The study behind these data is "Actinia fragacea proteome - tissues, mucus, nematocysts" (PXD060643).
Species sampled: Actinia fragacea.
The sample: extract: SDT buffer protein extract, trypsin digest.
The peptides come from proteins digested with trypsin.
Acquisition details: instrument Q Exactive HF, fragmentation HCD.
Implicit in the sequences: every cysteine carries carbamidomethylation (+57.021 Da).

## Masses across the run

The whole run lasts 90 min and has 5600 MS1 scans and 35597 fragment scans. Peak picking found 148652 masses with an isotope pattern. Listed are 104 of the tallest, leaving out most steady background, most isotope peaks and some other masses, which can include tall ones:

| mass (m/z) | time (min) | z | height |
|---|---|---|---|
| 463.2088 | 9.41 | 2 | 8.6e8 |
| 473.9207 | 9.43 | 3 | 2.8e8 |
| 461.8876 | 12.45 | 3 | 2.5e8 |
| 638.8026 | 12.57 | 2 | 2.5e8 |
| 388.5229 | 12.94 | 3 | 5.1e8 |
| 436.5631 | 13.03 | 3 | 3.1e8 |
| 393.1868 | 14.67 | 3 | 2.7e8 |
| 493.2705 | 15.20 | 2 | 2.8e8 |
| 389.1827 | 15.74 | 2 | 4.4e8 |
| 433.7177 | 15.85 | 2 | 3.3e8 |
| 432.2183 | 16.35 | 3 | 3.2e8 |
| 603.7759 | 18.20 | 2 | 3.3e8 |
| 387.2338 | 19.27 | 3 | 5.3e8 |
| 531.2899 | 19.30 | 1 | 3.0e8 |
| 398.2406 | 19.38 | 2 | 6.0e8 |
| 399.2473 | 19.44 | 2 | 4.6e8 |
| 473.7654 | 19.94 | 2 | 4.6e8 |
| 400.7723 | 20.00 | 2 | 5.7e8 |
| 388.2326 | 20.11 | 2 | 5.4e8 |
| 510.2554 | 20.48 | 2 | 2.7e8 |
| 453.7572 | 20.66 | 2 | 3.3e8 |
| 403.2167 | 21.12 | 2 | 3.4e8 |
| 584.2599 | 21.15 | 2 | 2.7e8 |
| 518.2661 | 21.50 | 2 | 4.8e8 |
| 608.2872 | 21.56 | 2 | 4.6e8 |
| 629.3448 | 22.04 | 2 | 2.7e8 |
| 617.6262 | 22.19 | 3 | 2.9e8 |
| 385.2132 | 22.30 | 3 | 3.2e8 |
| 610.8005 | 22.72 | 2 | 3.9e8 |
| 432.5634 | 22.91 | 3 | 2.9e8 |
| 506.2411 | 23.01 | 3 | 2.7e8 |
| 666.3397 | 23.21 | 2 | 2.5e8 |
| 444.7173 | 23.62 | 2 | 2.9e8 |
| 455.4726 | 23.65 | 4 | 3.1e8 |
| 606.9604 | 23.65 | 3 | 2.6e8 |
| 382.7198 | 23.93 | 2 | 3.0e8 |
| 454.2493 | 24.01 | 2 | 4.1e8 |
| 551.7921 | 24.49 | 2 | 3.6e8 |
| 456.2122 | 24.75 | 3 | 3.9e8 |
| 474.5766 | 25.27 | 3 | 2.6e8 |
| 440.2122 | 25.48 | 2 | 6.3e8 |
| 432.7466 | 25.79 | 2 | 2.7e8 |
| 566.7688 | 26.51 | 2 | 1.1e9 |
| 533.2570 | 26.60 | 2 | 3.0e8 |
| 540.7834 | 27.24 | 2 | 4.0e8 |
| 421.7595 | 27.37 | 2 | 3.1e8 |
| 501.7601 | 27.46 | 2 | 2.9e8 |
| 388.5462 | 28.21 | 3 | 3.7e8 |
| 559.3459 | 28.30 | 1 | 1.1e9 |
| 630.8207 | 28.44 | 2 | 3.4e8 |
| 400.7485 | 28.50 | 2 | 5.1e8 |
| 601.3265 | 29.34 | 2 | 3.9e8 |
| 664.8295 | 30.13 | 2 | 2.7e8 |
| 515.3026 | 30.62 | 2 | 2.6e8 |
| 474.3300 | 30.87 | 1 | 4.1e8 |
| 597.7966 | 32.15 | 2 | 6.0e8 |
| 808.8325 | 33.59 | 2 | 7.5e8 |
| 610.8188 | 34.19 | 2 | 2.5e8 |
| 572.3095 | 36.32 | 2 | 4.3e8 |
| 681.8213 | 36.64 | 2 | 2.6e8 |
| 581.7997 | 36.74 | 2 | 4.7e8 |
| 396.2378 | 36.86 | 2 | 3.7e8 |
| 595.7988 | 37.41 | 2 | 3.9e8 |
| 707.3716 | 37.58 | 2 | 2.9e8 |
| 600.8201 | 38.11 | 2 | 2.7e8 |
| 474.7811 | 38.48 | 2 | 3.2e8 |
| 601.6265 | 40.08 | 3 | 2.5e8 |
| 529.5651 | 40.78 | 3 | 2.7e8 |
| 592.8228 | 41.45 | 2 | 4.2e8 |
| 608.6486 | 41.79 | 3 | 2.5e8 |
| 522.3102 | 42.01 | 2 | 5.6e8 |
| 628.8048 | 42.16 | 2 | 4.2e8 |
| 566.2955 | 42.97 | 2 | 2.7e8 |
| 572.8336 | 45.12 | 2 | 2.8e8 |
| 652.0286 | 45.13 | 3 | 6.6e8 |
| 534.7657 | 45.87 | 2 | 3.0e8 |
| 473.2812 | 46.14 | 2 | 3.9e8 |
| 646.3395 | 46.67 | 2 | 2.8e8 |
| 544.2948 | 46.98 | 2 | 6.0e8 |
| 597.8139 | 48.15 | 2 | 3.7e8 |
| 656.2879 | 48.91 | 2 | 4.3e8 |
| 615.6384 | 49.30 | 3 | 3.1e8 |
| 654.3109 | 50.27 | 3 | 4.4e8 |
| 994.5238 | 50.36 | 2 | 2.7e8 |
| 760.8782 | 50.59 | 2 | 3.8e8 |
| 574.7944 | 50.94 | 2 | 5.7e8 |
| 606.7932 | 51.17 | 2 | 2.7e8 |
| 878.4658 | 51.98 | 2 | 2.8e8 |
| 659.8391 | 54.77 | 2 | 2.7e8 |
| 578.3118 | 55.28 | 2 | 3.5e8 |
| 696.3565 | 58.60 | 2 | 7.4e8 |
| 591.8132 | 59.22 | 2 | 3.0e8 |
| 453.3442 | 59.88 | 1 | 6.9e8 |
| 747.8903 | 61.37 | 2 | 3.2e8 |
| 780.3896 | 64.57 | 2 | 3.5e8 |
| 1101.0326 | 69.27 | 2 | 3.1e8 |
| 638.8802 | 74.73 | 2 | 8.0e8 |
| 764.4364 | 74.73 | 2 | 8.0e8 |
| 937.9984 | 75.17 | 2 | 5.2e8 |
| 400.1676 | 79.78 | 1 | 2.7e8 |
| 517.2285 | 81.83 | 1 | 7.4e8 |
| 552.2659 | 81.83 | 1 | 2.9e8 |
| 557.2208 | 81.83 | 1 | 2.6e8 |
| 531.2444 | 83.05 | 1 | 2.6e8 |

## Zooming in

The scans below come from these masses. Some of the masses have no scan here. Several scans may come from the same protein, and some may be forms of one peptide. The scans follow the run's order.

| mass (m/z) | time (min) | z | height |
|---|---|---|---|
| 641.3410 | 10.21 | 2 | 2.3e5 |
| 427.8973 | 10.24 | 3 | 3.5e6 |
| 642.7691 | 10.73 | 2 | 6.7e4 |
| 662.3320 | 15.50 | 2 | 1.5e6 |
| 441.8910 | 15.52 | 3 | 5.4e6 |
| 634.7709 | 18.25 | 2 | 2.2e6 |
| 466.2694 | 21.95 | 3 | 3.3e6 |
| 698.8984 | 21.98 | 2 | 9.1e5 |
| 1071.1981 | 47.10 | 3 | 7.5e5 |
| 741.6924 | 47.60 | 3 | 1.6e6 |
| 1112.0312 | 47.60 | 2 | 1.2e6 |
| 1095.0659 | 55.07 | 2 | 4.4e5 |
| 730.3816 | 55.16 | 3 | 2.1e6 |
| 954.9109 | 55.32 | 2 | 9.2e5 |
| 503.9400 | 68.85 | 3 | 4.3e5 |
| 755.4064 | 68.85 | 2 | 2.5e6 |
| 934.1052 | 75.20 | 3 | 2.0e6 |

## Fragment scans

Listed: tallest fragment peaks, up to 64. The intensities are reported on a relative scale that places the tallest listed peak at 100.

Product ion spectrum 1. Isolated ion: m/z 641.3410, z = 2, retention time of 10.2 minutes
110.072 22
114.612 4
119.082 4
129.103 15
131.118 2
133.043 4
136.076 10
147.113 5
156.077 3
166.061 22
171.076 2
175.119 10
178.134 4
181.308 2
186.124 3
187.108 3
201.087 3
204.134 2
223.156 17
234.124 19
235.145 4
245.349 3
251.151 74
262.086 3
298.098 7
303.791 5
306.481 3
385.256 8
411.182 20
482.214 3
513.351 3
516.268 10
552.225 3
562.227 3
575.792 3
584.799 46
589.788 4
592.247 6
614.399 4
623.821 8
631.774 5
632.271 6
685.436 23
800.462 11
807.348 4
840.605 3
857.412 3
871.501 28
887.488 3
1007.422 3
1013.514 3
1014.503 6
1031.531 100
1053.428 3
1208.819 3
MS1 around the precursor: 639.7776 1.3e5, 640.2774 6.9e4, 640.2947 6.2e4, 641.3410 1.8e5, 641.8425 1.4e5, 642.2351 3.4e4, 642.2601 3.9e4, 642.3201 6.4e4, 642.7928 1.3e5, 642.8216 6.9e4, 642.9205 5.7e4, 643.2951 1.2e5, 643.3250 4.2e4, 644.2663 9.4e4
Top candidate: LHCADATKPLR
Est. probability: 99%
From: Talin-2-like (LOC116304195, A0A6P8IU60, Actinia tenebrosa)
Fragment ions:
110.072 22 immonium H
114.612 4 none
119.082 4 none
129.103 15 none
131.118 2 none
133.043 4 immonium C(cam)
136.076 10 none
147.113 5 none
156.077 3 none
166.061 22 none
171.076 2 none
175.119 10 y1
178.134 4 none
181.308 2 none
186.124 3 none
187.108 3 none
201.087 3 none
204.134 2 none
223.156 17 a2
234.124 19 none
235.145 4 none
245.349 3 none
251.151 74 b2
262.086 3 none
298.098 7 int(HC)
303.791 5 none
306.481 3 none
385.256 8 y3
411.182 20 b3
482.214 3 b4
513.351 3 y4
516.268 10 y9²⁺
552.225 3 none
562.227 3 none
575.792 3 y10-H2O²⁺
584.799 46 y10²⁺
589.788 4 none
592.247 6 none
614.399 4 y5
623.821 8 none
631.774 5 none
632.271 6 none
685.436 23 y6
800.462 11 y7
807.348 4 none
840.605 3 none
857.412 3 none
871.501 28 y8
887.488 3 none
1007.422 3 none
1013.514 3 y9-H2O
1014.503 6 y9-NH3
1031.531 100 y9
1053.428 3 none
1208.819 3 none

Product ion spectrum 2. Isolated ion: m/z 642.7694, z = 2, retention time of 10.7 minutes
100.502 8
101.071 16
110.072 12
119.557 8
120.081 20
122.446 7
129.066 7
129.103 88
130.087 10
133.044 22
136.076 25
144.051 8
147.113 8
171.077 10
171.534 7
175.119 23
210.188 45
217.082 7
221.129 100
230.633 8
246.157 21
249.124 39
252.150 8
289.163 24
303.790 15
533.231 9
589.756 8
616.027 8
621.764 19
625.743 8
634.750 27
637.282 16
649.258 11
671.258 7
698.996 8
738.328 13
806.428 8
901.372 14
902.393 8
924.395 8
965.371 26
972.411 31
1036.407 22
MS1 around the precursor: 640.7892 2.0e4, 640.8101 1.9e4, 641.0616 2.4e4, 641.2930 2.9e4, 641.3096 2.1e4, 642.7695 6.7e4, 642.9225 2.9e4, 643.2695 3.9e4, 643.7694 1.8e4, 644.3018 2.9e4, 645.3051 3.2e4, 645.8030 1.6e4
Top candidate: TFAGNM(+15.99)NEDNR
Est. probability: 99%
From: Talin-2-like (LOC116304195, A0A6P8IU60, Actinia tenebrosa)
Fragment ions:
100.502 8 none
101.071 16 none
110.072 12 none
119.557 8 none
120.081 20 immonium F
122.446 7 none
129.066 7 none
129.103 88 none
130.087 10 none
133.044 22 none
136.076 25 none
144.051 8 none
147.113 8 none
171.077 10 none
171.534 7 none
175.119 23 y1
210.188 45 none
217.082 7 none
221.129 100 a2
230.633 8 none
246.157 21 none
249.124 39 b2
252.150 8 none
289.163 24 y2
303.790 15 none
533.231 9 y4
589.756 8 none
616.027 8 none
621.764 19 none
625.743 8 none
634.750 27 none
637.282 16 none
649.258 11 none
671.258 7 none
698.996 8 none
738.328 13 none
806.428 8 none
901.372 14 y8-CH4SO
902.393 8 none
924.395 8 none
965.371 26 y8
972.411 31 y9-CH4SO
1036.407 22 y9

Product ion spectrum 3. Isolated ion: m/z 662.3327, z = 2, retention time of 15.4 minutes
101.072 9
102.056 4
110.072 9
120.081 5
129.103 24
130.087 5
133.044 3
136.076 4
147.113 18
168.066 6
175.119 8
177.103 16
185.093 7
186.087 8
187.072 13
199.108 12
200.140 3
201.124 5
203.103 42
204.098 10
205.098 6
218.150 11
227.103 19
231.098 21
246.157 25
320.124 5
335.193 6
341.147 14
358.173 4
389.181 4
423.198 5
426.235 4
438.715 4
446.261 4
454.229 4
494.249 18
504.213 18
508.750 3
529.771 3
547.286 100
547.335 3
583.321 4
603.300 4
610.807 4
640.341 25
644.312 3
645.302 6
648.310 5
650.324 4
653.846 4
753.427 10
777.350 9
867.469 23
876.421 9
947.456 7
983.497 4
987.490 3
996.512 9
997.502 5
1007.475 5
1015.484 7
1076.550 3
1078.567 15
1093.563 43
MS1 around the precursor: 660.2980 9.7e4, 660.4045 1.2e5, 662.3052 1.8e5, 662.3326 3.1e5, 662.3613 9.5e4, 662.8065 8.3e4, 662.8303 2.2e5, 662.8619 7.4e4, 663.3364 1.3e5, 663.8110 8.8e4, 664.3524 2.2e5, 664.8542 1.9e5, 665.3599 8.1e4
Top candidate: TEPENIGHEVAK
Est. probability: 99%
From: Talin-2-like (LOC116304195, A0A6P8IU60, Actinia tenebrosa)
Fragment ions:
101.072 9 none
102.056 4 immonium E
110.072 9 immonium H
120.081 5 none
129.103 24 y1-H2O
130.087 5 y1-NH3
133.044 3 none
136.076 4 none
147.113 18 y1
168.066 6 none
175.119 8 none
177.103 16 none
185.093 7 none
186.087 8 none
187.072 13 none
199.108 12 int(EP-CO)
200.140 3 y2-H2O
201.124 5 y2-NH3
203.103 42 a2
204.098 10 none
205.098 6 none
218.150 11 y2
227.103 19 int(EP)
231.098 21 b2
246.157 25 none
320.124 5 none
335.193 6 none
341.147 14 int(PEN)
358.173 4 none
389.181 4 none
423.198 5 int(GHEV)
426.235 4 none
438.715 4 none
446.261 4 y4
454.229 4 int(PENI)
494.249 18 none
504.213 18 none
508.750 3 none
529.771 3 none
547.286 100 y10²⁺
547.335 3 none
583.321 4 y5
603.300 4 y11-NH3²⁺
610.807 4 none
640.341 25 y6
644.312 3 none
645.302 6 none
648.310 5 int(PENIGH)
650.324 4 none
653.846 4 none
753.427 10 y7
777.350 9 none
867.469 23 y8
876.421 9 none
947.456 7 none
983.497 4 none
987.490 3 none
996.512 9 y9
997.502 5 none
1007.475 5 none
1015.484 7 none
1076.550 3 none
1078.567 15 none
1093.563 43 y10

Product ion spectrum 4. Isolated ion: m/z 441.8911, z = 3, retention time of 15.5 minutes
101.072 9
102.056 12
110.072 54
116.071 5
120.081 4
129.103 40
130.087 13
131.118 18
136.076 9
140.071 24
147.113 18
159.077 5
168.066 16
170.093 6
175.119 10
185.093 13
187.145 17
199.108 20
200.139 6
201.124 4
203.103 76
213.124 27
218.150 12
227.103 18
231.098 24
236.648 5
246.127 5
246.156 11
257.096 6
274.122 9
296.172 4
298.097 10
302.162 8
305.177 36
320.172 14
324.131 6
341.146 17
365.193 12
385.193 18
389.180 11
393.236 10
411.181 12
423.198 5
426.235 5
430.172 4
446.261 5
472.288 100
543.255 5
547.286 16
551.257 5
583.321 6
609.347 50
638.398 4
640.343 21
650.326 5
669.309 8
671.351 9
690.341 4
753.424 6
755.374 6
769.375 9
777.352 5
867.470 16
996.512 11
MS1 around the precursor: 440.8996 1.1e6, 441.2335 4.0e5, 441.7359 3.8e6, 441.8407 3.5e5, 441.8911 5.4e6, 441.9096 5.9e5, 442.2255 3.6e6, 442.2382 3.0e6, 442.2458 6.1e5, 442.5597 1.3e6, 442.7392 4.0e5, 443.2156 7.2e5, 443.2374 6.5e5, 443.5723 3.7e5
Same neutral mass as scan 3, in a different charge state and at about the same time. The peaks in common include scan 3's y2, y4, y5, y6, y7, y8, y9 and y10²⁺.
Top candidate: TEPENIGHEVAK
Est. probability: 99%
From: Talin-2-like (LOC116304195, A0A6P8IU60, Actinia tenebrosa)
Fragment ions:
101.072 9 none
102.056 12 immonium E
110.072 54 immonium H
116.071 5 none
120.081 4 none
129.103 40 y1-H2O
130.087 13 y1-NH3
131.118 18 none
136.076 9 none
140.071 24 none
147.113 18 y1
159.077 5 none
168.066 16 none
170.093 6 none
175.119 10 none
185.093 13 none
187.145 17 none
199.108 20 none
200.139 6 y2-H2O
201.124 4 y2-NH3
203.103 76 a2
213.124 27 none
218.150 12 y2
227.103 18 none
231.098 24 b2
236.648 5 none
246.127 5 none
246.156 11 none
257.096 6 none
274.122 9 none
296.172 4 none
298.097 10 none
302.162 8 none
305.177 36 none
320.172 14 none
324.131 6 int(GHE)
341.146 17 int(PEN)
365.193 12 y10³⁺
385.193 18 none
389.180 11 none
393.236 10 none
411.181 12 none
423.198 5 int(GHEV)
426.235 5 none
430.172 4 none
446.261 5 y4
472.288 100 none
543.255 5 none
547.286 16 y10²⁺
551.257 5 none
583.321 6 y5
609.347 50 none
638.398 4 none
640.343 21 y6
650.326 5 none
669.309 8 none
671.351 9 none
690.341 4 none
753.424 6 y7
755.374 6 none
769.375 9 none
777.352 5 none
867.470 16 y8
996.512 11 y9

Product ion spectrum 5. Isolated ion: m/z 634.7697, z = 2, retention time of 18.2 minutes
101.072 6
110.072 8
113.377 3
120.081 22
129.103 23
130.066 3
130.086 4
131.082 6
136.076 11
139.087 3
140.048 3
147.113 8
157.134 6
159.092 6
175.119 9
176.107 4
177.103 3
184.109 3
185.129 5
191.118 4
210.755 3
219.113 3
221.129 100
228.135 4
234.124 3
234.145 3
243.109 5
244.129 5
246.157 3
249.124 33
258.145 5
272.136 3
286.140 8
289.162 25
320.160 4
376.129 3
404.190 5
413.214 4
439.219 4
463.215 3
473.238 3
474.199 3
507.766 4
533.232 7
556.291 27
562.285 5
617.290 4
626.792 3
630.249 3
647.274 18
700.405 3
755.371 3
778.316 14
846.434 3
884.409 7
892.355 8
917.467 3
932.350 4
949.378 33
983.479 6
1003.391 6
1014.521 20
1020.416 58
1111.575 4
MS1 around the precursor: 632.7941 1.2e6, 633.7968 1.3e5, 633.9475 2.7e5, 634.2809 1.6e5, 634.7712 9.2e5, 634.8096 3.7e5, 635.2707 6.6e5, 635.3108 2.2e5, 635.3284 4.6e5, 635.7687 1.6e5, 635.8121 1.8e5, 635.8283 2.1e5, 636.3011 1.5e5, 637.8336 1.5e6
Compared with scan 2, the neutral mass is about 16.00 Da lighter. Recurring here: scan 2's b2, y1, y2 and y4. Moved by the same mass: that scan's y8 to 949.378, y9 to 1020.416.
Top candidate: TFAGNMNEDNR
Est. probability: 99%
From: Talin-2-like (LOC116304195, A0A6P8IU60, Actinia tenebrosa)
Fragment ions:
101.072 6 none
110.072 8 none
113.377 3 none
120.081 22 immonium F
129.103 23 none
130.066 3 none
130.086 4 none
131.082 6 none
136.076 11 none
139.087 3 none
140.048 3 none
147.113 8 none
157.134 6 none
159.092 6 none
175.119 9 y1
176.107 4 none
177.103 3 none
184.109 3 none
185.129 5 none
191.118 4 int(FA-CO)
210.755 3 none
219.113 3 int(FA)
221.129 100 a2
228.135 4 none
234.124 3 none
234.145 3 none
243.109 5 int(AGN)
244.129 5 none
246.157 3 none
249.124 33 b2
258.145 5 none
272.136 3 y2-NH3
286.140 8 none
289.162 25 y2
320.160 4 b3
376.129 3 none
404.190 5 y3
413.214 4 none
439.219 4 none
463.215 3 none
473.238 3 none
474.199 3 b5-NH3
507.766 4 none
533.232 7 y4
556.291 27 none
562.285 5 none
617.290 4 none
626.792 3 none
630.249 3 y5-NH3
647.274 18 y5
700.405 3 none
755.371 3 none
778.316 14 y6
846.434 3 none
884.409 7 none
892.355 8 y7
917.467 3 none
932.350 4 y8-NH3
949.378 33 y8
983.479 6 none
1003.391 6 y9-NH3
1014.521 20 none
1020.416 58 y9
1111.575 4 none

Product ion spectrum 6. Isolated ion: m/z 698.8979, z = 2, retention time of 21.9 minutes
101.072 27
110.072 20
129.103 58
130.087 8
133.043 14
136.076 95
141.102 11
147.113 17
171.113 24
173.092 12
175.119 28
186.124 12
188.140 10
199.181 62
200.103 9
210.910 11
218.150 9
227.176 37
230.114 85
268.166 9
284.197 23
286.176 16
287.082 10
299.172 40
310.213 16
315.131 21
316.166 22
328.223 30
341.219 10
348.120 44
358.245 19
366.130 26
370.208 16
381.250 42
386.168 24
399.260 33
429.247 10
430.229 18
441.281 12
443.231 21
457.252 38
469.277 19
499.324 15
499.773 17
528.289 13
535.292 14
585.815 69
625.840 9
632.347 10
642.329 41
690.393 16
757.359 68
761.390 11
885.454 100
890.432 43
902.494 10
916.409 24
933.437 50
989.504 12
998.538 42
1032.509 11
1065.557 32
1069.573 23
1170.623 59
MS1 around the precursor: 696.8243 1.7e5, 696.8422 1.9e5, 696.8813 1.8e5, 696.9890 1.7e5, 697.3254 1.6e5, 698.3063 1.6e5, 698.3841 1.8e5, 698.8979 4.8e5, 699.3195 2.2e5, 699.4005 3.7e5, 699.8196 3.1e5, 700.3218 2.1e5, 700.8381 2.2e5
Top candidate: LITAIKDNAPGQR
Est. probability: 99%
From: Talin-2-like (LOC116304195, A0A6P8IU60, Actinia tenebrosa)
Fragment ions:
101.072 27 immonium Q
110.072 20 none
129.103 58 none
130.087 8 none
133.043 14 none
136.076 95 none
141.102 11 none
147.113 17 none
171.113 24 none
173.092 12 int(TA)
175.119 28 y1
186.124 12 none
188.140 10 none
199.181 62 a2
200.103 9 none
210.910 11 none
218.150 9 none
227.176 37 b2
230.114 85 none
268.166 9 int(ITA-H2O)
284.197 23 none
286.176 16 int(ITA)
287.082 10 none
299.172 40 none
310.213 16 b3-H2O
315.131 21 none
316.166 22 none
328.223 30 b3
341.219 10 none
348.120 44 none
358.245 19 none
366.130 26 none
370.208 16 none
381.250 42 b4-H2O
386.168 24 none
399.260 33 b4
429.247 10 none
430.229 18 none
441.281 12 none
443.231 21 y8²⁺
457.252 38 y4
469.277 19 none
499.324 15 none
499.773 17 y9²⁺
528.289 13 y5
535.292 14 y10²⁺
585.815 69 y11²⁺
625.840 9 none
632.347 10 none
642.329 41 y6
690.393 16 none
757.359 68 y7
761.390 11 none
885.454 100 y8
890.432 43 none
902.494 10 none
916.409 24 none
933.437 50 none
989.504 12 none
998.538 42 y9
1032.509 11 none
1065.557 32 none
1069.573 23 y10
1170.623 59 y11

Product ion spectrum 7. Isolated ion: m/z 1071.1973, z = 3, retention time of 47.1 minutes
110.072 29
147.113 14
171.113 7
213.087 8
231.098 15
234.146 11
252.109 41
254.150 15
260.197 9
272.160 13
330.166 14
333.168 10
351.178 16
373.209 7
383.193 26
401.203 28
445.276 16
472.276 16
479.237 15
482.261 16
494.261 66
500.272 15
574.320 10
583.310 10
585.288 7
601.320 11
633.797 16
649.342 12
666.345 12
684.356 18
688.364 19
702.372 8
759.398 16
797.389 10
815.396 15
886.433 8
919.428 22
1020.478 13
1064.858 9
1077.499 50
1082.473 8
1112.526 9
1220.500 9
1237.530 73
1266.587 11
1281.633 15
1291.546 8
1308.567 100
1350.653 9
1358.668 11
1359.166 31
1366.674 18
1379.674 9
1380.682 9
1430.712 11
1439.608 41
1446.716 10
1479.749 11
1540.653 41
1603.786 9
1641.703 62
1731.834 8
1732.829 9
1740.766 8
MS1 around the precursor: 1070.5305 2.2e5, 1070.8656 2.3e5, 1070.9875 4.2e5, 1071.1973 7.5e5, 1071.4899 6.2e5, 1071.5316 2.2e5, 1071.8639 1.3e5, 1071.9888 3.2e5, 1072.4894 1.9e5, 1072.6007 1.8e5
Top candidate: HNVQGLGESCIALVQ(+0.98)SAGAVQNRPNDPYSK at M+1
Est. probability: 30%
Could also be: HNVQGLGESCIALVQSAGAVQN(+0.98)RPNDPYSK at M+1 30%; HNVQGLGESCIALVQSAGAVQNRPN(+0.98)DPYSK at M+1 20%; HNVQGLGESCIALVQSAGAVQ(+0.98)NRPNDPYSK at M+1 10%
From: Talin-2-like (LOC116304195, A0A6P8IU60, Actinia tenebrosa)
Fragment ions under the best match:
110.072 29 immonium H
147.113 14 y1
171.113 7 none
213.087 8 none
231.098 15 none
234.146 11 y2
252.109 41 b2
254.150 15 none
260.197 9 none
272.160 13 none
330.166 14 none
333.168 10 b3-H2O
351.178 16 b3
373.209 7 none
383.193 26 none
401.203 28 none
445.276 16 none
472.276 16 none
479.237 15 b4
482.261 16 none
494.261 66 y4
500.272 15 none
574.320 10 none
583.310 10 none
585.288 7 none
601.320 11 none
633.797 16 b12²⁺
649.342 12 b6
666.345 12 none
684.356 18 none
688.364 19 none
702.372 8 none
759.398 16 none
797.389 10 none
815.396 15 none
886.433 8 none
919.428 22 none
1020.478 13 none
1064.858 9 precursor-H2O³⁺
1077.499 50 none
1082.473 8 b10
1112.526 9 none
1220.500 9 none
1237.530 73 none
1266.587 11 b12
1281.633 15 none
1291.546 8 none
1308.567 100 none
1350.653 9 b26-NH3²⁺
1358.668 11 none
1359.166 31 b26²⁺
1366.674 18 y26²⁺
1379.674 9 b13
1380.682 9 b13 13C
1430.712 11 y27²⁺
1439.608 41 none
1446.716 10 none
1479.749 11 none
1540.653 41 none
1603.786 9 y15
1641.703 62 none
1731.834 8 none
1732.829 9 y16
1740.766 8 none

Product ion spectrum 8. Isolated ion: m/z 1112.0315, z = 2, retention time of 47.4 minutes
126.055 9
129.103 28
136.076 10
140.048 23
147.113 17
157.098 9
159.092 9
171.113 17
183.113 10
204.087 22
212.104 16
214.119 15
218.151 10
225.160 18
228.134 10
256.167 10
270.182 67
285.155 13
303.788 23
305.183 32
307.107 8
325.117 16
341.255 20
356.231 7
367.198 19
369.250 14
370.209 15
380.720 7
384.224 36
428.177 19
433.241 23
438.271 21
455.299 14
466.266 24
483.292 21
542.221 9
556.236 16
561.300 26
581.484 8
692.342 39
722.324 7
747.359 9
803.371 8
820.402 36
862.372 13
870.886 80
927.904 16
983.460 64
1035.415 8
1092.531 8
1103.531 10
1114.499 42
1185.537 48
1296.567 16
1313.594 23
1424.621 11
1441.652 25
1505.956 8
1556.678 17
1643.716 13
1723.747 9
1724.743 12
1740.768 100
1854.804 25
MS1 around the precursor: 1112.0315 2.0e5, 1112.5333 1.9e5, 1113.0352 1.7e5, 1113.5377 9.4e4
Top candidate: IGVVNPSDQQAMYQMQQSAK
Est. probability: 99%
From: Talin-2-like (LOC116304195, A0A6P8IU60, Actinia tenebrosa)
Fragment ions:
126.055 9 none
129.103 28 y1-H2O
136.076 10 immonium Y
140.048 23 none
147.113 17 y1
157.098 9 int(GV)
159.092 9 none
171.113 17 b2
183.113 10 none
204.087 22 none
212.104 16 int(NP)
214.119 15 int(VN)
218.151 10 y2
225.160 18 none
228.134 10 none
256.167 10 int(GVV)
270.182 67 b3
285.155 13 none
303.788 23 none
305.183 32 y3
307.107 8 none
325.117 16 none
341.255 20 a4
356.231 7 none
367.198 19 none
369.250 14 b4
370.209 15 int(GVVN)
380.720 7 none
384.224 36 none
428.177 19 int(PSDQ)
433.241 23 y4
438.271 21 none
455.299 14 a5
466.266 24 b5-NH3
483.292 21 b5
542.221 9 none
556.236 16 int(PSDQQ)
561.300 26 y5
581.484 8 none
692.342 39 y6
722.324 7 none
747.359 9 none
803.371 8 y7-NH3
820.402 36 y7
862.372 13 y15-NH3²⁺
870.886 80 y15²⁺
927.904 16 y16²⁺
983.460 64 y8
1035.415 8 none
1092.531 8 b11-NH3
1103.531 10 precursor-NH3²⁺
1114.499 42 y9
1185.537 48 y10
1296.567 16 y11-NH3
1313.594 23 y11
1424.621 11 y12-NH3
1441.652 25 y12
1505.956 8 none
1556.678 17 y13
1643.716 13 y14
1723.747 9 y15-NH3
1724.743 12 y15-NH3 13C
1740.768 100 y15
1854.804 25 y16

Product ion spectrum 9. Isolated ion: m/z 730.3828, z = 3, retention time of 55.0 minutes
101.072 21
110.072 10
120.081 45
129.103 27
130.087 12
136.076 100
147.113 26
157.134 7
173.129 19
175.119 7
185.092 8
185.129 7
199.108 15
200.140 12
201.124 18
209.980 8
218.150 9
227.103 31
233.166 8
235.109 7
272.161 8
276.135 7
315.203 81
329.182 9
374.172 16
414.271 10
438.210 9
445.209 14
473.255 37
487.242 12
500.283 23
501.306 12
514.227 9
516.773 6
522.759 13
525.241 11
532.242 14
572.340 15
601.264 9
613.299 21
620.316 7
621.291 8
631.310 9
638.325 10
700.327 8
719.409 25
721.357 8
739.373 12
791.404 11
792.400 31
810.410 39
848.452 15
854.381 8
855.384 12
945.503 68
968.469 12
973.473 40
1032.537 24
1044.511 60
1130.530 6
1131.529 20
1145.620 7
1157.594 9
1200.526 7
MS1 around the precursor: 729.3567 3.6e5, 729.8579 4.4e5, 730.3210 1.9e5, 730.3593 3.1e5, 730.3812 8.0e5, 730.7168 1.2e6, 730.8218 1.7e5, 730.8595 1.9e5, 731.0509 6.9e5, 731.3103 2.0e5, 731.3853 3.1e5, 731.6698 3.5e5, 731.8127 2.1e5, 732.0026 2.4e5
Top candidate: NSVHSLTAYALSPEFASVPAK
Est. probability: 99%
From: Talin-2-like (LOC116304195, A0A6P8IU60, Actinia tenebrosa)
Fragment ions:
101.072 21 none
110.072 10 immonium H
120.081 45 immonium F
129.103 27 y1-H2O
130.087 12 y1-NH3
136.076 100 immonium Y
147.113 26 y1
157.134 7 int(AL-CO)
173.129 19 none
175.119 7 none
185.092 8 int(SP)
185.129 7 int(AL)
199.108 15 int(PE-CO)
200.140 12 y2-H2O
201.124 18 y2-NH3
209.980 8 none
218.150 9 y2
227.103 31 int(PE)
233.166 8 none
235.109 7 int(AY)
272.161 8 int(ALS)
276.135 7 none
315.203 81 y3
329.182 9 none
374.172 16 int(PEF)
414.271 10 y4
438.210 9 b4
445.209 14 int(PEFA)
473.255 37 y9²⁺
487.242 12 b9²⁺
500.283 23 none
501.306 12 y5
514.227 9 none
516.773 6 y10²⁺
522.759 13 b10²⁺
525.241 11 b5
532.242 14 int(PEFAS)
572.340 15 y6
601.264 9 none
613.299 21 none
620.316 7 b6-H2O
621.291 8 none
631.310 9 int(PEFASV)
638.325 10 b6
700.327 8 none
719.409 25 y7
721.357 8 b7-H2O
739.373 12 b7
791.404 11 none
792.400 31 b8-H2O
810.410 39 b8
848.452 15 y8
854.381 8 none
855.384 12 none
945.503 68 y9
968.469 12 none
973.473 40 b9
1032.537 24 y10
1044.511 60 b10
1130.530 6 none
1131.529 20 none
1145.620 7 y11
1157.594 9 b11
1200.526 7 none

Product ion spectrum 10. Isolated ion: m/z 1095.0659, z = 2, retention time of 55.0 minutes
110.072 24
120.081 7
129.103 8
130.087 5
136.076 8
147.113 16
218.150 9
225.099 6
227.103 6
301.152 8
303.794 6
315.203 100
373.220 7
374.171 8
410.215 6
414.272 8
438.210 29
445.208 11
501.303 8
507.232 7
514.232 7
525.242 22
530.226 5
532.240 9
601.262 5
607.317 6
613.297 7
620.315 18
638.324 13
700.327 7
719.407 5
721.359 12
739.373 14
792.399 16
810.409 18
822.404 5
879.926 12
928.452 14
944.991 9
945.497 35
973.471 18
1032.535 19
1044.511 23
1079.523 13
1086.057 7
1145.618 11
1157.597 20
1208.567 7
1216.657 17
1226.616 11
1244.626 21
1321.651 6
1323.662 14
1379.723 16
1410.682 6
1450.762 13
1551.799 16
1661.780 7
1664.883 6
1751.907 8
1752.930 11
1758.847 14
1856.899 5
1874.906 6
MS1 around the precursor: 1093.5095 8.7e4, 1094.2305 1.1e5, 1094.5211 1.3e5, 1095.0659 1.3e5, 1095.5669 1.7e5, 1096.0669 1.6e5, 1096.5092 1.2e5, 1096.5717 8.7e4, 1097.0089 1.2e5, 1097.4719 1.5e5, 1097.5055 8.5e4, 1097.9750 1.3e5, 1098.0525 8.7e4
The same neutral mass as scan 9, in a different charge state and at about the same time. Recurring here: that scan's y2, y3, y4, y5, y7, y9, y10 and y11.
Top candidate: NSVHSLTAYALSPEFASVPAK
Est. probability: 99%
From: Talin-2-like (LOC116304195, A0A6P8IU60, Actinia tenebrosa)
Fragment ions:
110.072 24 immonium H
120.081 7 immonium F
129.103 8 y1-H2O
130.087 5 y1-NH3
136.076 8 immonium Y
147.113 16 y1
218.150 9 y2
225.099 6 int(HS)
227.103 6 int(PE)
301.152 8 b3
303.794 6 none
315.203 100 y3
373.220 7 none
374.171 8 int(PEF)
410.215 6 a4
414.272 8 y4
438.210 29 b4
445.208 11 int(PEFA)
501.303 8 y5
507.232 7 b5-H2O
514.232 7 none
525.242 22 b5
530.226 5 none
532.240 9 int(PEFAS)
601.262 5 none
607.317 6 none
613.297 7 none
620.315 18 b6-H2O
638.324 13 b6
700.327 7 none
719.407 5 y7
721.359 12 b7-H2O
739.373 14 b7
792.399 16 b8-H2O
810.409 18 b8
822.404 5 none
879.926 12 b17-NH3²⁺
928.452 14 none
944.991 9 y18²⁺
945.497 35 y9
973.471 18 b9
1032.535 19 y10
1044.511 23 b10
1079.523 13 none
1086.057 7 precursor-H2O²⁺
1145.618 11 y11
1157.597 20 b11
1208.567 7 none
1216.657 17 y12
1226.616 11 b12-H2O
1244.626 21 b12
1321.651 6 none
1323.662 14 b13-H2O
1379.723 16 y13
1410.682 6 none
1450.762 13 y14
1551.799 16 y15
1661.780 7 none
1664.883 6 y16
1751.907 8 y17
1752.930 11 none
1758.847 14 b17-NH3
1856.899 5 b18-H2O
1874.906 6 b18

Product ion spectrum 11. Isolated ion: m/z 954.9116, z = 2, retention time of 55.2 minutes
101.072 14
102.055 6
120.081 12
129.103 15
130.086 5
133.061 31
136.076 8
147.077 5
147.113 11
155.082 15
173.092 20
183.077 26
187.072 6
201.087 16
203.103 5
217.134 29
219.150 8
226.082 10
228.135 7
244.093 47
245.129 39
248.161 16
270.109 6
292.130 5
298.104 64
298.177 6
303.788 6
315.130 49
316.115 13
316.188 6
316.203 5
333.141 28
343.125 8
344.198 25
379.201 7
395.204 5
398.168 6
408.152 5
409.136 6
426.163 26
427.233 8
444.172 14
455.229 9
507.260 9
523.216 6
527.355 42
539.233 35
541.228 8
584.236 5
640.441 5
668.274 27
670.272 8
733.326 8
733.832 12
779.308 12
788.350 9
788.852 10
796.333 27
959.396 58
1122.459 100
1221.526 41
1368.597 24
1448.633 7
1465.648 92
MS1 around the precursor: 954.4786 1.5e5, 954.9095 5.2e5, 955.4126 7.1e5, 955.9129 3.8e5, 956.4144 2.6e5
Top candidate: EADQPFVYYQECMTK
Est. probability: 99%
From: Talin-2-like (LOC116304195, A0A6P8IU60, Actinia tenebrosa)
Fragment ions:
101.072 14 immonium Q
102.055 6 a1
120.081 12 immonium F
129.103 15 y1-H2O
130.086 5 y1-NH3
133.061 31 none
136.076 8 immonium Y
147.077 5 none
147.113 11 y1
155.082 15 none
173.092 20 a2
183.077 26 b2-H2O
187.072 6 int(AD)
201.087 16 b2
203.103 5 none
217.134 29 int(PF-CO)
219.150 8 none
226.082 10 none
228.135 7 none
244.093 47 int(DQ)
245.129 39 int(PF)
248.161 16 y2
270.109 6 none
292.130 5 int(YQ)
298.104 64 b3-H2O
298.177 6 none
303.788 6 none
315.130 49 int(ADQ)
316.115 13 b3
316.188 6 none
316.203 5 none
333.141 28 none
343.125 8 none
344.198 25 int(PFV)
379.201 7 y3
395.204 5 none
398.168 6 none
408.152 5 none
409.136 6 none
426.163 26 b4-H2O
427.233 8 none
444.172 14 b4
455.229 9 none
507.260 9 int(PFVY)
523.216 6 b5-H2O
527.355 42 none
539.233 35 y4
541.228 8 b5
584.236 5 int(YYQE)
640.441 5 none
668.274 27 y5
670.272 8 none
733.326 8 y11²⁺
733.832 12 y11²⁺ 13C
779.308 12 y6-NH3
788.350 9 y12-H2O²⁺
788.852 10 y12-H2O²⁺ 13C
796.333 27 y6
959.396 58 y7
1122.459 100 y8
1221.526 41 y9
1368.597 24 y10
1448.633 7 y11-NH3
1465.648 92 y11

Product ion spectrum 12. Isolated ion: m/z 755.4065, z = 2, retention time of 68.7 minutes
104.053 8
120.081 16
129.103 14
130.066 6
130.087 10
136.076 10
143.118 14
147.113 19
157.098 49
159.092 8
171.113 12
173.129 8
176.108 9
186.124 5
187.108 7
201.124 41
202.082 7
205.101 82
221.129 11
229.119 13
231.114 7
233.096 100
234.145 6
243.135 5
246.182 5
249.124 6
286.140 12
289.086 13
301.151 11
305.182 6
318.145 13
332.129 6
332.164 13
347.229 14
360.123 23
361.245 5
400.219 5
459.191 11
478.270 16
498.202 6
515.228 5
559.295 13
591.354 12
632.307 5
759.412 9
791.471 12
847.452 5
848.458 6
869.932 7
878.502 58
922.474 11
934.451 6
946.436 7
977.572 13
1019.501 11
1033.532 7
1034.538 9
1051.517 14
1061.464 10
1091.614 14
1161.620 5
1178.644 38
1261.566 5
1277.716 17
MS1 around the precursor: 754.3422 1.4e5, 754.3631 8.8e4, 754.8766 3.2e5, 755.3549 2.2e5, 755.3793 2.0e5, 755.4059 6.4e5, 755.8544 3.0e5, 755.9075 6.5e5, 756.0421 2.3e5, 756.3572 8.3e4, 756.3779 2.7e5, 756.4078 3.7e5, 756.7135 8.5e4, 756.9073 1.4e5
Top candidate: TMVSNVSSLLMTVK
Est. probability: 99%
From: Talin-2-like (LOC116304195, A0A6P8IU60, Actinia tenebrosa)
Fragment ions:
104.053 8 immonium M
120.081 16 none
129.103 14 y1-H2O
130.066 6 none
130.087 10 y1-NH3
136.076 10 none
143.118 14 none
147.113 19 y1
157.098 49 none
159.092 8 none
171.113 12 none
173.129 8 int(SL-CO)
176.108 9 none
186.124 5 none
187.108 7 int(VS)
201.124 41 int(SL)
202.082 7 int(SN)
205.101 82 a2
221.129 11 none
229.119 13 none
231.114 7 none
233.096 100 b2
234.145 6 none
243.135 5 none
246.182 5 y2
249.124 6 none
286.140 12 none
289.086 13 none
301.151 11 int(VSN)
305.182 6 none
318.145 13 none
332.129 6 none
332.164 13 b3
347.229 14 y3
360.123 23 none
361.245 5 none
400.219 5 int(VSNV)
459.191 11 none
478.270 16 y4
498.202 6 none
515.228 5 b5-H2O
559.295 13 none
591.354 12 y5
632.307 5 b6
759.412 9 none
791.471 12 y7
847.452 5 none
848.458 6 none
869.932 7 none
878.502 58 y8
922.474 11 none
934.451 6 none
946.436 7 none
977.572 13 y9
1019.501 11 none
1033.532 7 none
1034.538 9 none
1051.517 14 none
1061.464 10 none
1091.614 14 y10
1161.620 5 y11-NH3
1178.644 38 y11
1261.566 5 none
1277.716 17 y12

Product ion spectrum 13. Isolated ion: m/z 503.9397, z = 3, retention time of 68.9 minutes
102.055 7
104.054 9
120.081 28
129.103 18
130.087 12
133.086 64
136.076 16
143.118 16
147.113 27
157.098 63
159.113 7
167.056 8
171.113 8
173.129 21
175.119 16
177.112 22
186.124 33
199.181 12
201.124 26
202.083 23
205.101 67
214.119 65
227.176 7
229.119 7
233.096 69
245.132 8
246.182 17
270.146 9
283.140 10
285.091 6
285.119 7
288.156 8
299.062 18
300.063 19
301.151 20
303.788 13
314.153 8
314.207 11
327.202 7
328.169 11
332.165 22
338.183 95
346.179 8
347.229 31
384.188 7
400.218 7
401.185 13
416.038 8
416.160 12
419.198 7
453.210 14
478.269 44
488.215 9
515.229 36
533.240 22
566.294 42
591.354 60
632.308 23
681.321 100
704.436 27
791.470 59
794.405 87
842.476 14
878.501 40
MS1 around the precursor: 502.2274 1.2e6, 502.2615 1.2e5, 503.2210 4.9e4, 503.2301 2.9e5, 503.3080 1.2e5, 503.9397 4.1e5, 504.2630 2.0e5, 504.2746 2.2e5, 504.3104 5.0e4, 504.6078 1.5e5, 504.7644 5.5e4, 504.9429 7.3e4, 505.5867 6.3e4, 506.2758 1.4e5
Same neutral mass as scan 12, in a different charge state and at about the same time. The peaks in common include scan 12's b6, y1, y2, y3, y4, y5, y7 and y8.
Top candidate: TMVSNVSSLLMTVK
Est. probability: 99%
From: Talin-2-like (LOC116304195, A0A6P8IU60, Actinia tenebrosa)
Fragment ions:
102.055 7 none
104.054 9 immonium M
120.081 28 none
129.103 18 y1-H2O
130.087 12 y1-NH3
133.086 64 none
136.076 16 none
143.118 16 none
147.113 27 y1
157.098 63 none
159.113 7 none
167.056 8 none
171.113 8 none
173.129 21 none
175.119 16 none
177.112 22 none
186.124 33 none
199.181 12 none
201.124 26 none
202.083 23 none
205.101 67 a2
214.119 65 none
227.176 7 none
229.119 7 none
233.096 69 b2
245.132 8 none
246.182 17 y2
270.146 9 int(SSL-H2O)
283.140 10 int(VSN-H2O)
285.091 6 none
285.119 7 none
288.156 8 int(SSL)
299.062 18 none
300.063 19 none
301.151 20 int(VSN)
303.788 13 none
314.153 8 b3-H2O
314.207 11 int(SLL)
327.202 7 none
328.169 11 int(LMT-H2O)
332.165 22 b3
338.183 95 none
346.179 8 int(LMT)
347.229 31 y3
384.188 7 none
400.218 7 int(VSNV)
401.185 13 b4-H2O
416.038 8 none
416.160 12 none
419.198 7 b4
453.210 14 none
478.269 44 y4
488.215 9 none
515.229 36 b5-H2O
533.240 22 b5
566.294 42 none
591.354 60 y5
632.308 23 b6
681.321 100 none
704.436 27 y6
791.470 59 y7
794.405 87 none
842.476 14 none
878.501 40 y8

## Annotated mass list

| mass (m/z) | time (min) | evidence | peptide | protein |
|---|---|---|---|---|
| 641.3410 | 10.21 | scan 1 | LHCADATKPLR | Talin-2-like (A0A6P8IU60) |
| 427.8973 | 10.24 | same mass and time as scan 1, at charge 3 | LHCADATKPLR | Talin-2-like (A0A6P8IU60) |
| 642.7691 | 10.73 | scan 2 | TFAGNM(+15.99)NEDNR | Talin-2-like (A0A6P8IU60) |
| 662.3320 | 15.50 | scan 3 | TEPENIGHEVAK | Talin-2-like (A0A6P8IU60) |
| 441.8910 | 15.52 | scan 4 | TEPENIGHEVAK | Talin-2-like (A0A6P8IU60) |
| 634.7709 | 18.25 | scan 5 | TFAGNMNEDNR | Talin-2-like (A0A6P8IU60) |
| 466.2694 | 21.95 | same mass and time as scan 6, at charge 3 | LITAIKDNAPGQR | Talin-2-like (A0A6P8IU60) |
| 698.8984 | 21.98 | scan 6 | LITAIKDNAPGQR | Talin-2-like (A0A6P8IU60) |
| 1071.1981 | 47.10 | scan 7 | HNVQGLGESCIALVQ(+0.98)SAGAVQNRPNDPYSK at M+1 (uncertain) | Talin-2-like (A0A6P8IU60) |
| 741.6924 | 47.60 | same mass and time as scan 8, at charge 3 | IGVVNPSDQQAMYQMQQSAK | Talin-2-like (A0A6P8IU60) |
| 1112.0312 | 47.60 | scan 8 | IGVVNPSDQQAMYQMQQSAK | Talin-2-like (A0A6P8IU60) |
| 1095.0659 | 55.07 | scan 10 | NSVHSLTAYALSPEFASVPAK | Talin-2-like (A0A6P8IU60) |
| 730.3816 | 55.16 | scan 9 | NSVHSLTAYALSPEFASVPAK | Talin-2-like (A0A6P8IU60) |
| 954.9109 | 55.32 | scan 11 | EADQPFVYYQECMTK | Talin-2-like (A0A6P8IU60) |
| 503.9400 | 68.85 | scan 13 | TMVSNVSSLLMTVK | Talin-2-like (A0A6P8IU60) |
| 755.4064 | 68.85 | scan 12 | TMVSNVSSLLMTVK | Talin-2-like (A0A6P8IU60) |
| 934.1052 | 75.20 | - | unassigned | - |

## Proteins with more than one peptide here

- Scans 1, 2, 3, 4, 5, 6, 7, 8, 9, 10, 11, 12 and 13: 9 peptides of Talin-2-like (LOC116304195, A0A6P8IU60, Actinia tenebrosa). These scans cover residues 1566-1608, 1640-1659, 1668-1680, 1743-1754, 1872-1886, 1945-1974 and 2148-2161 of its 2562 residues.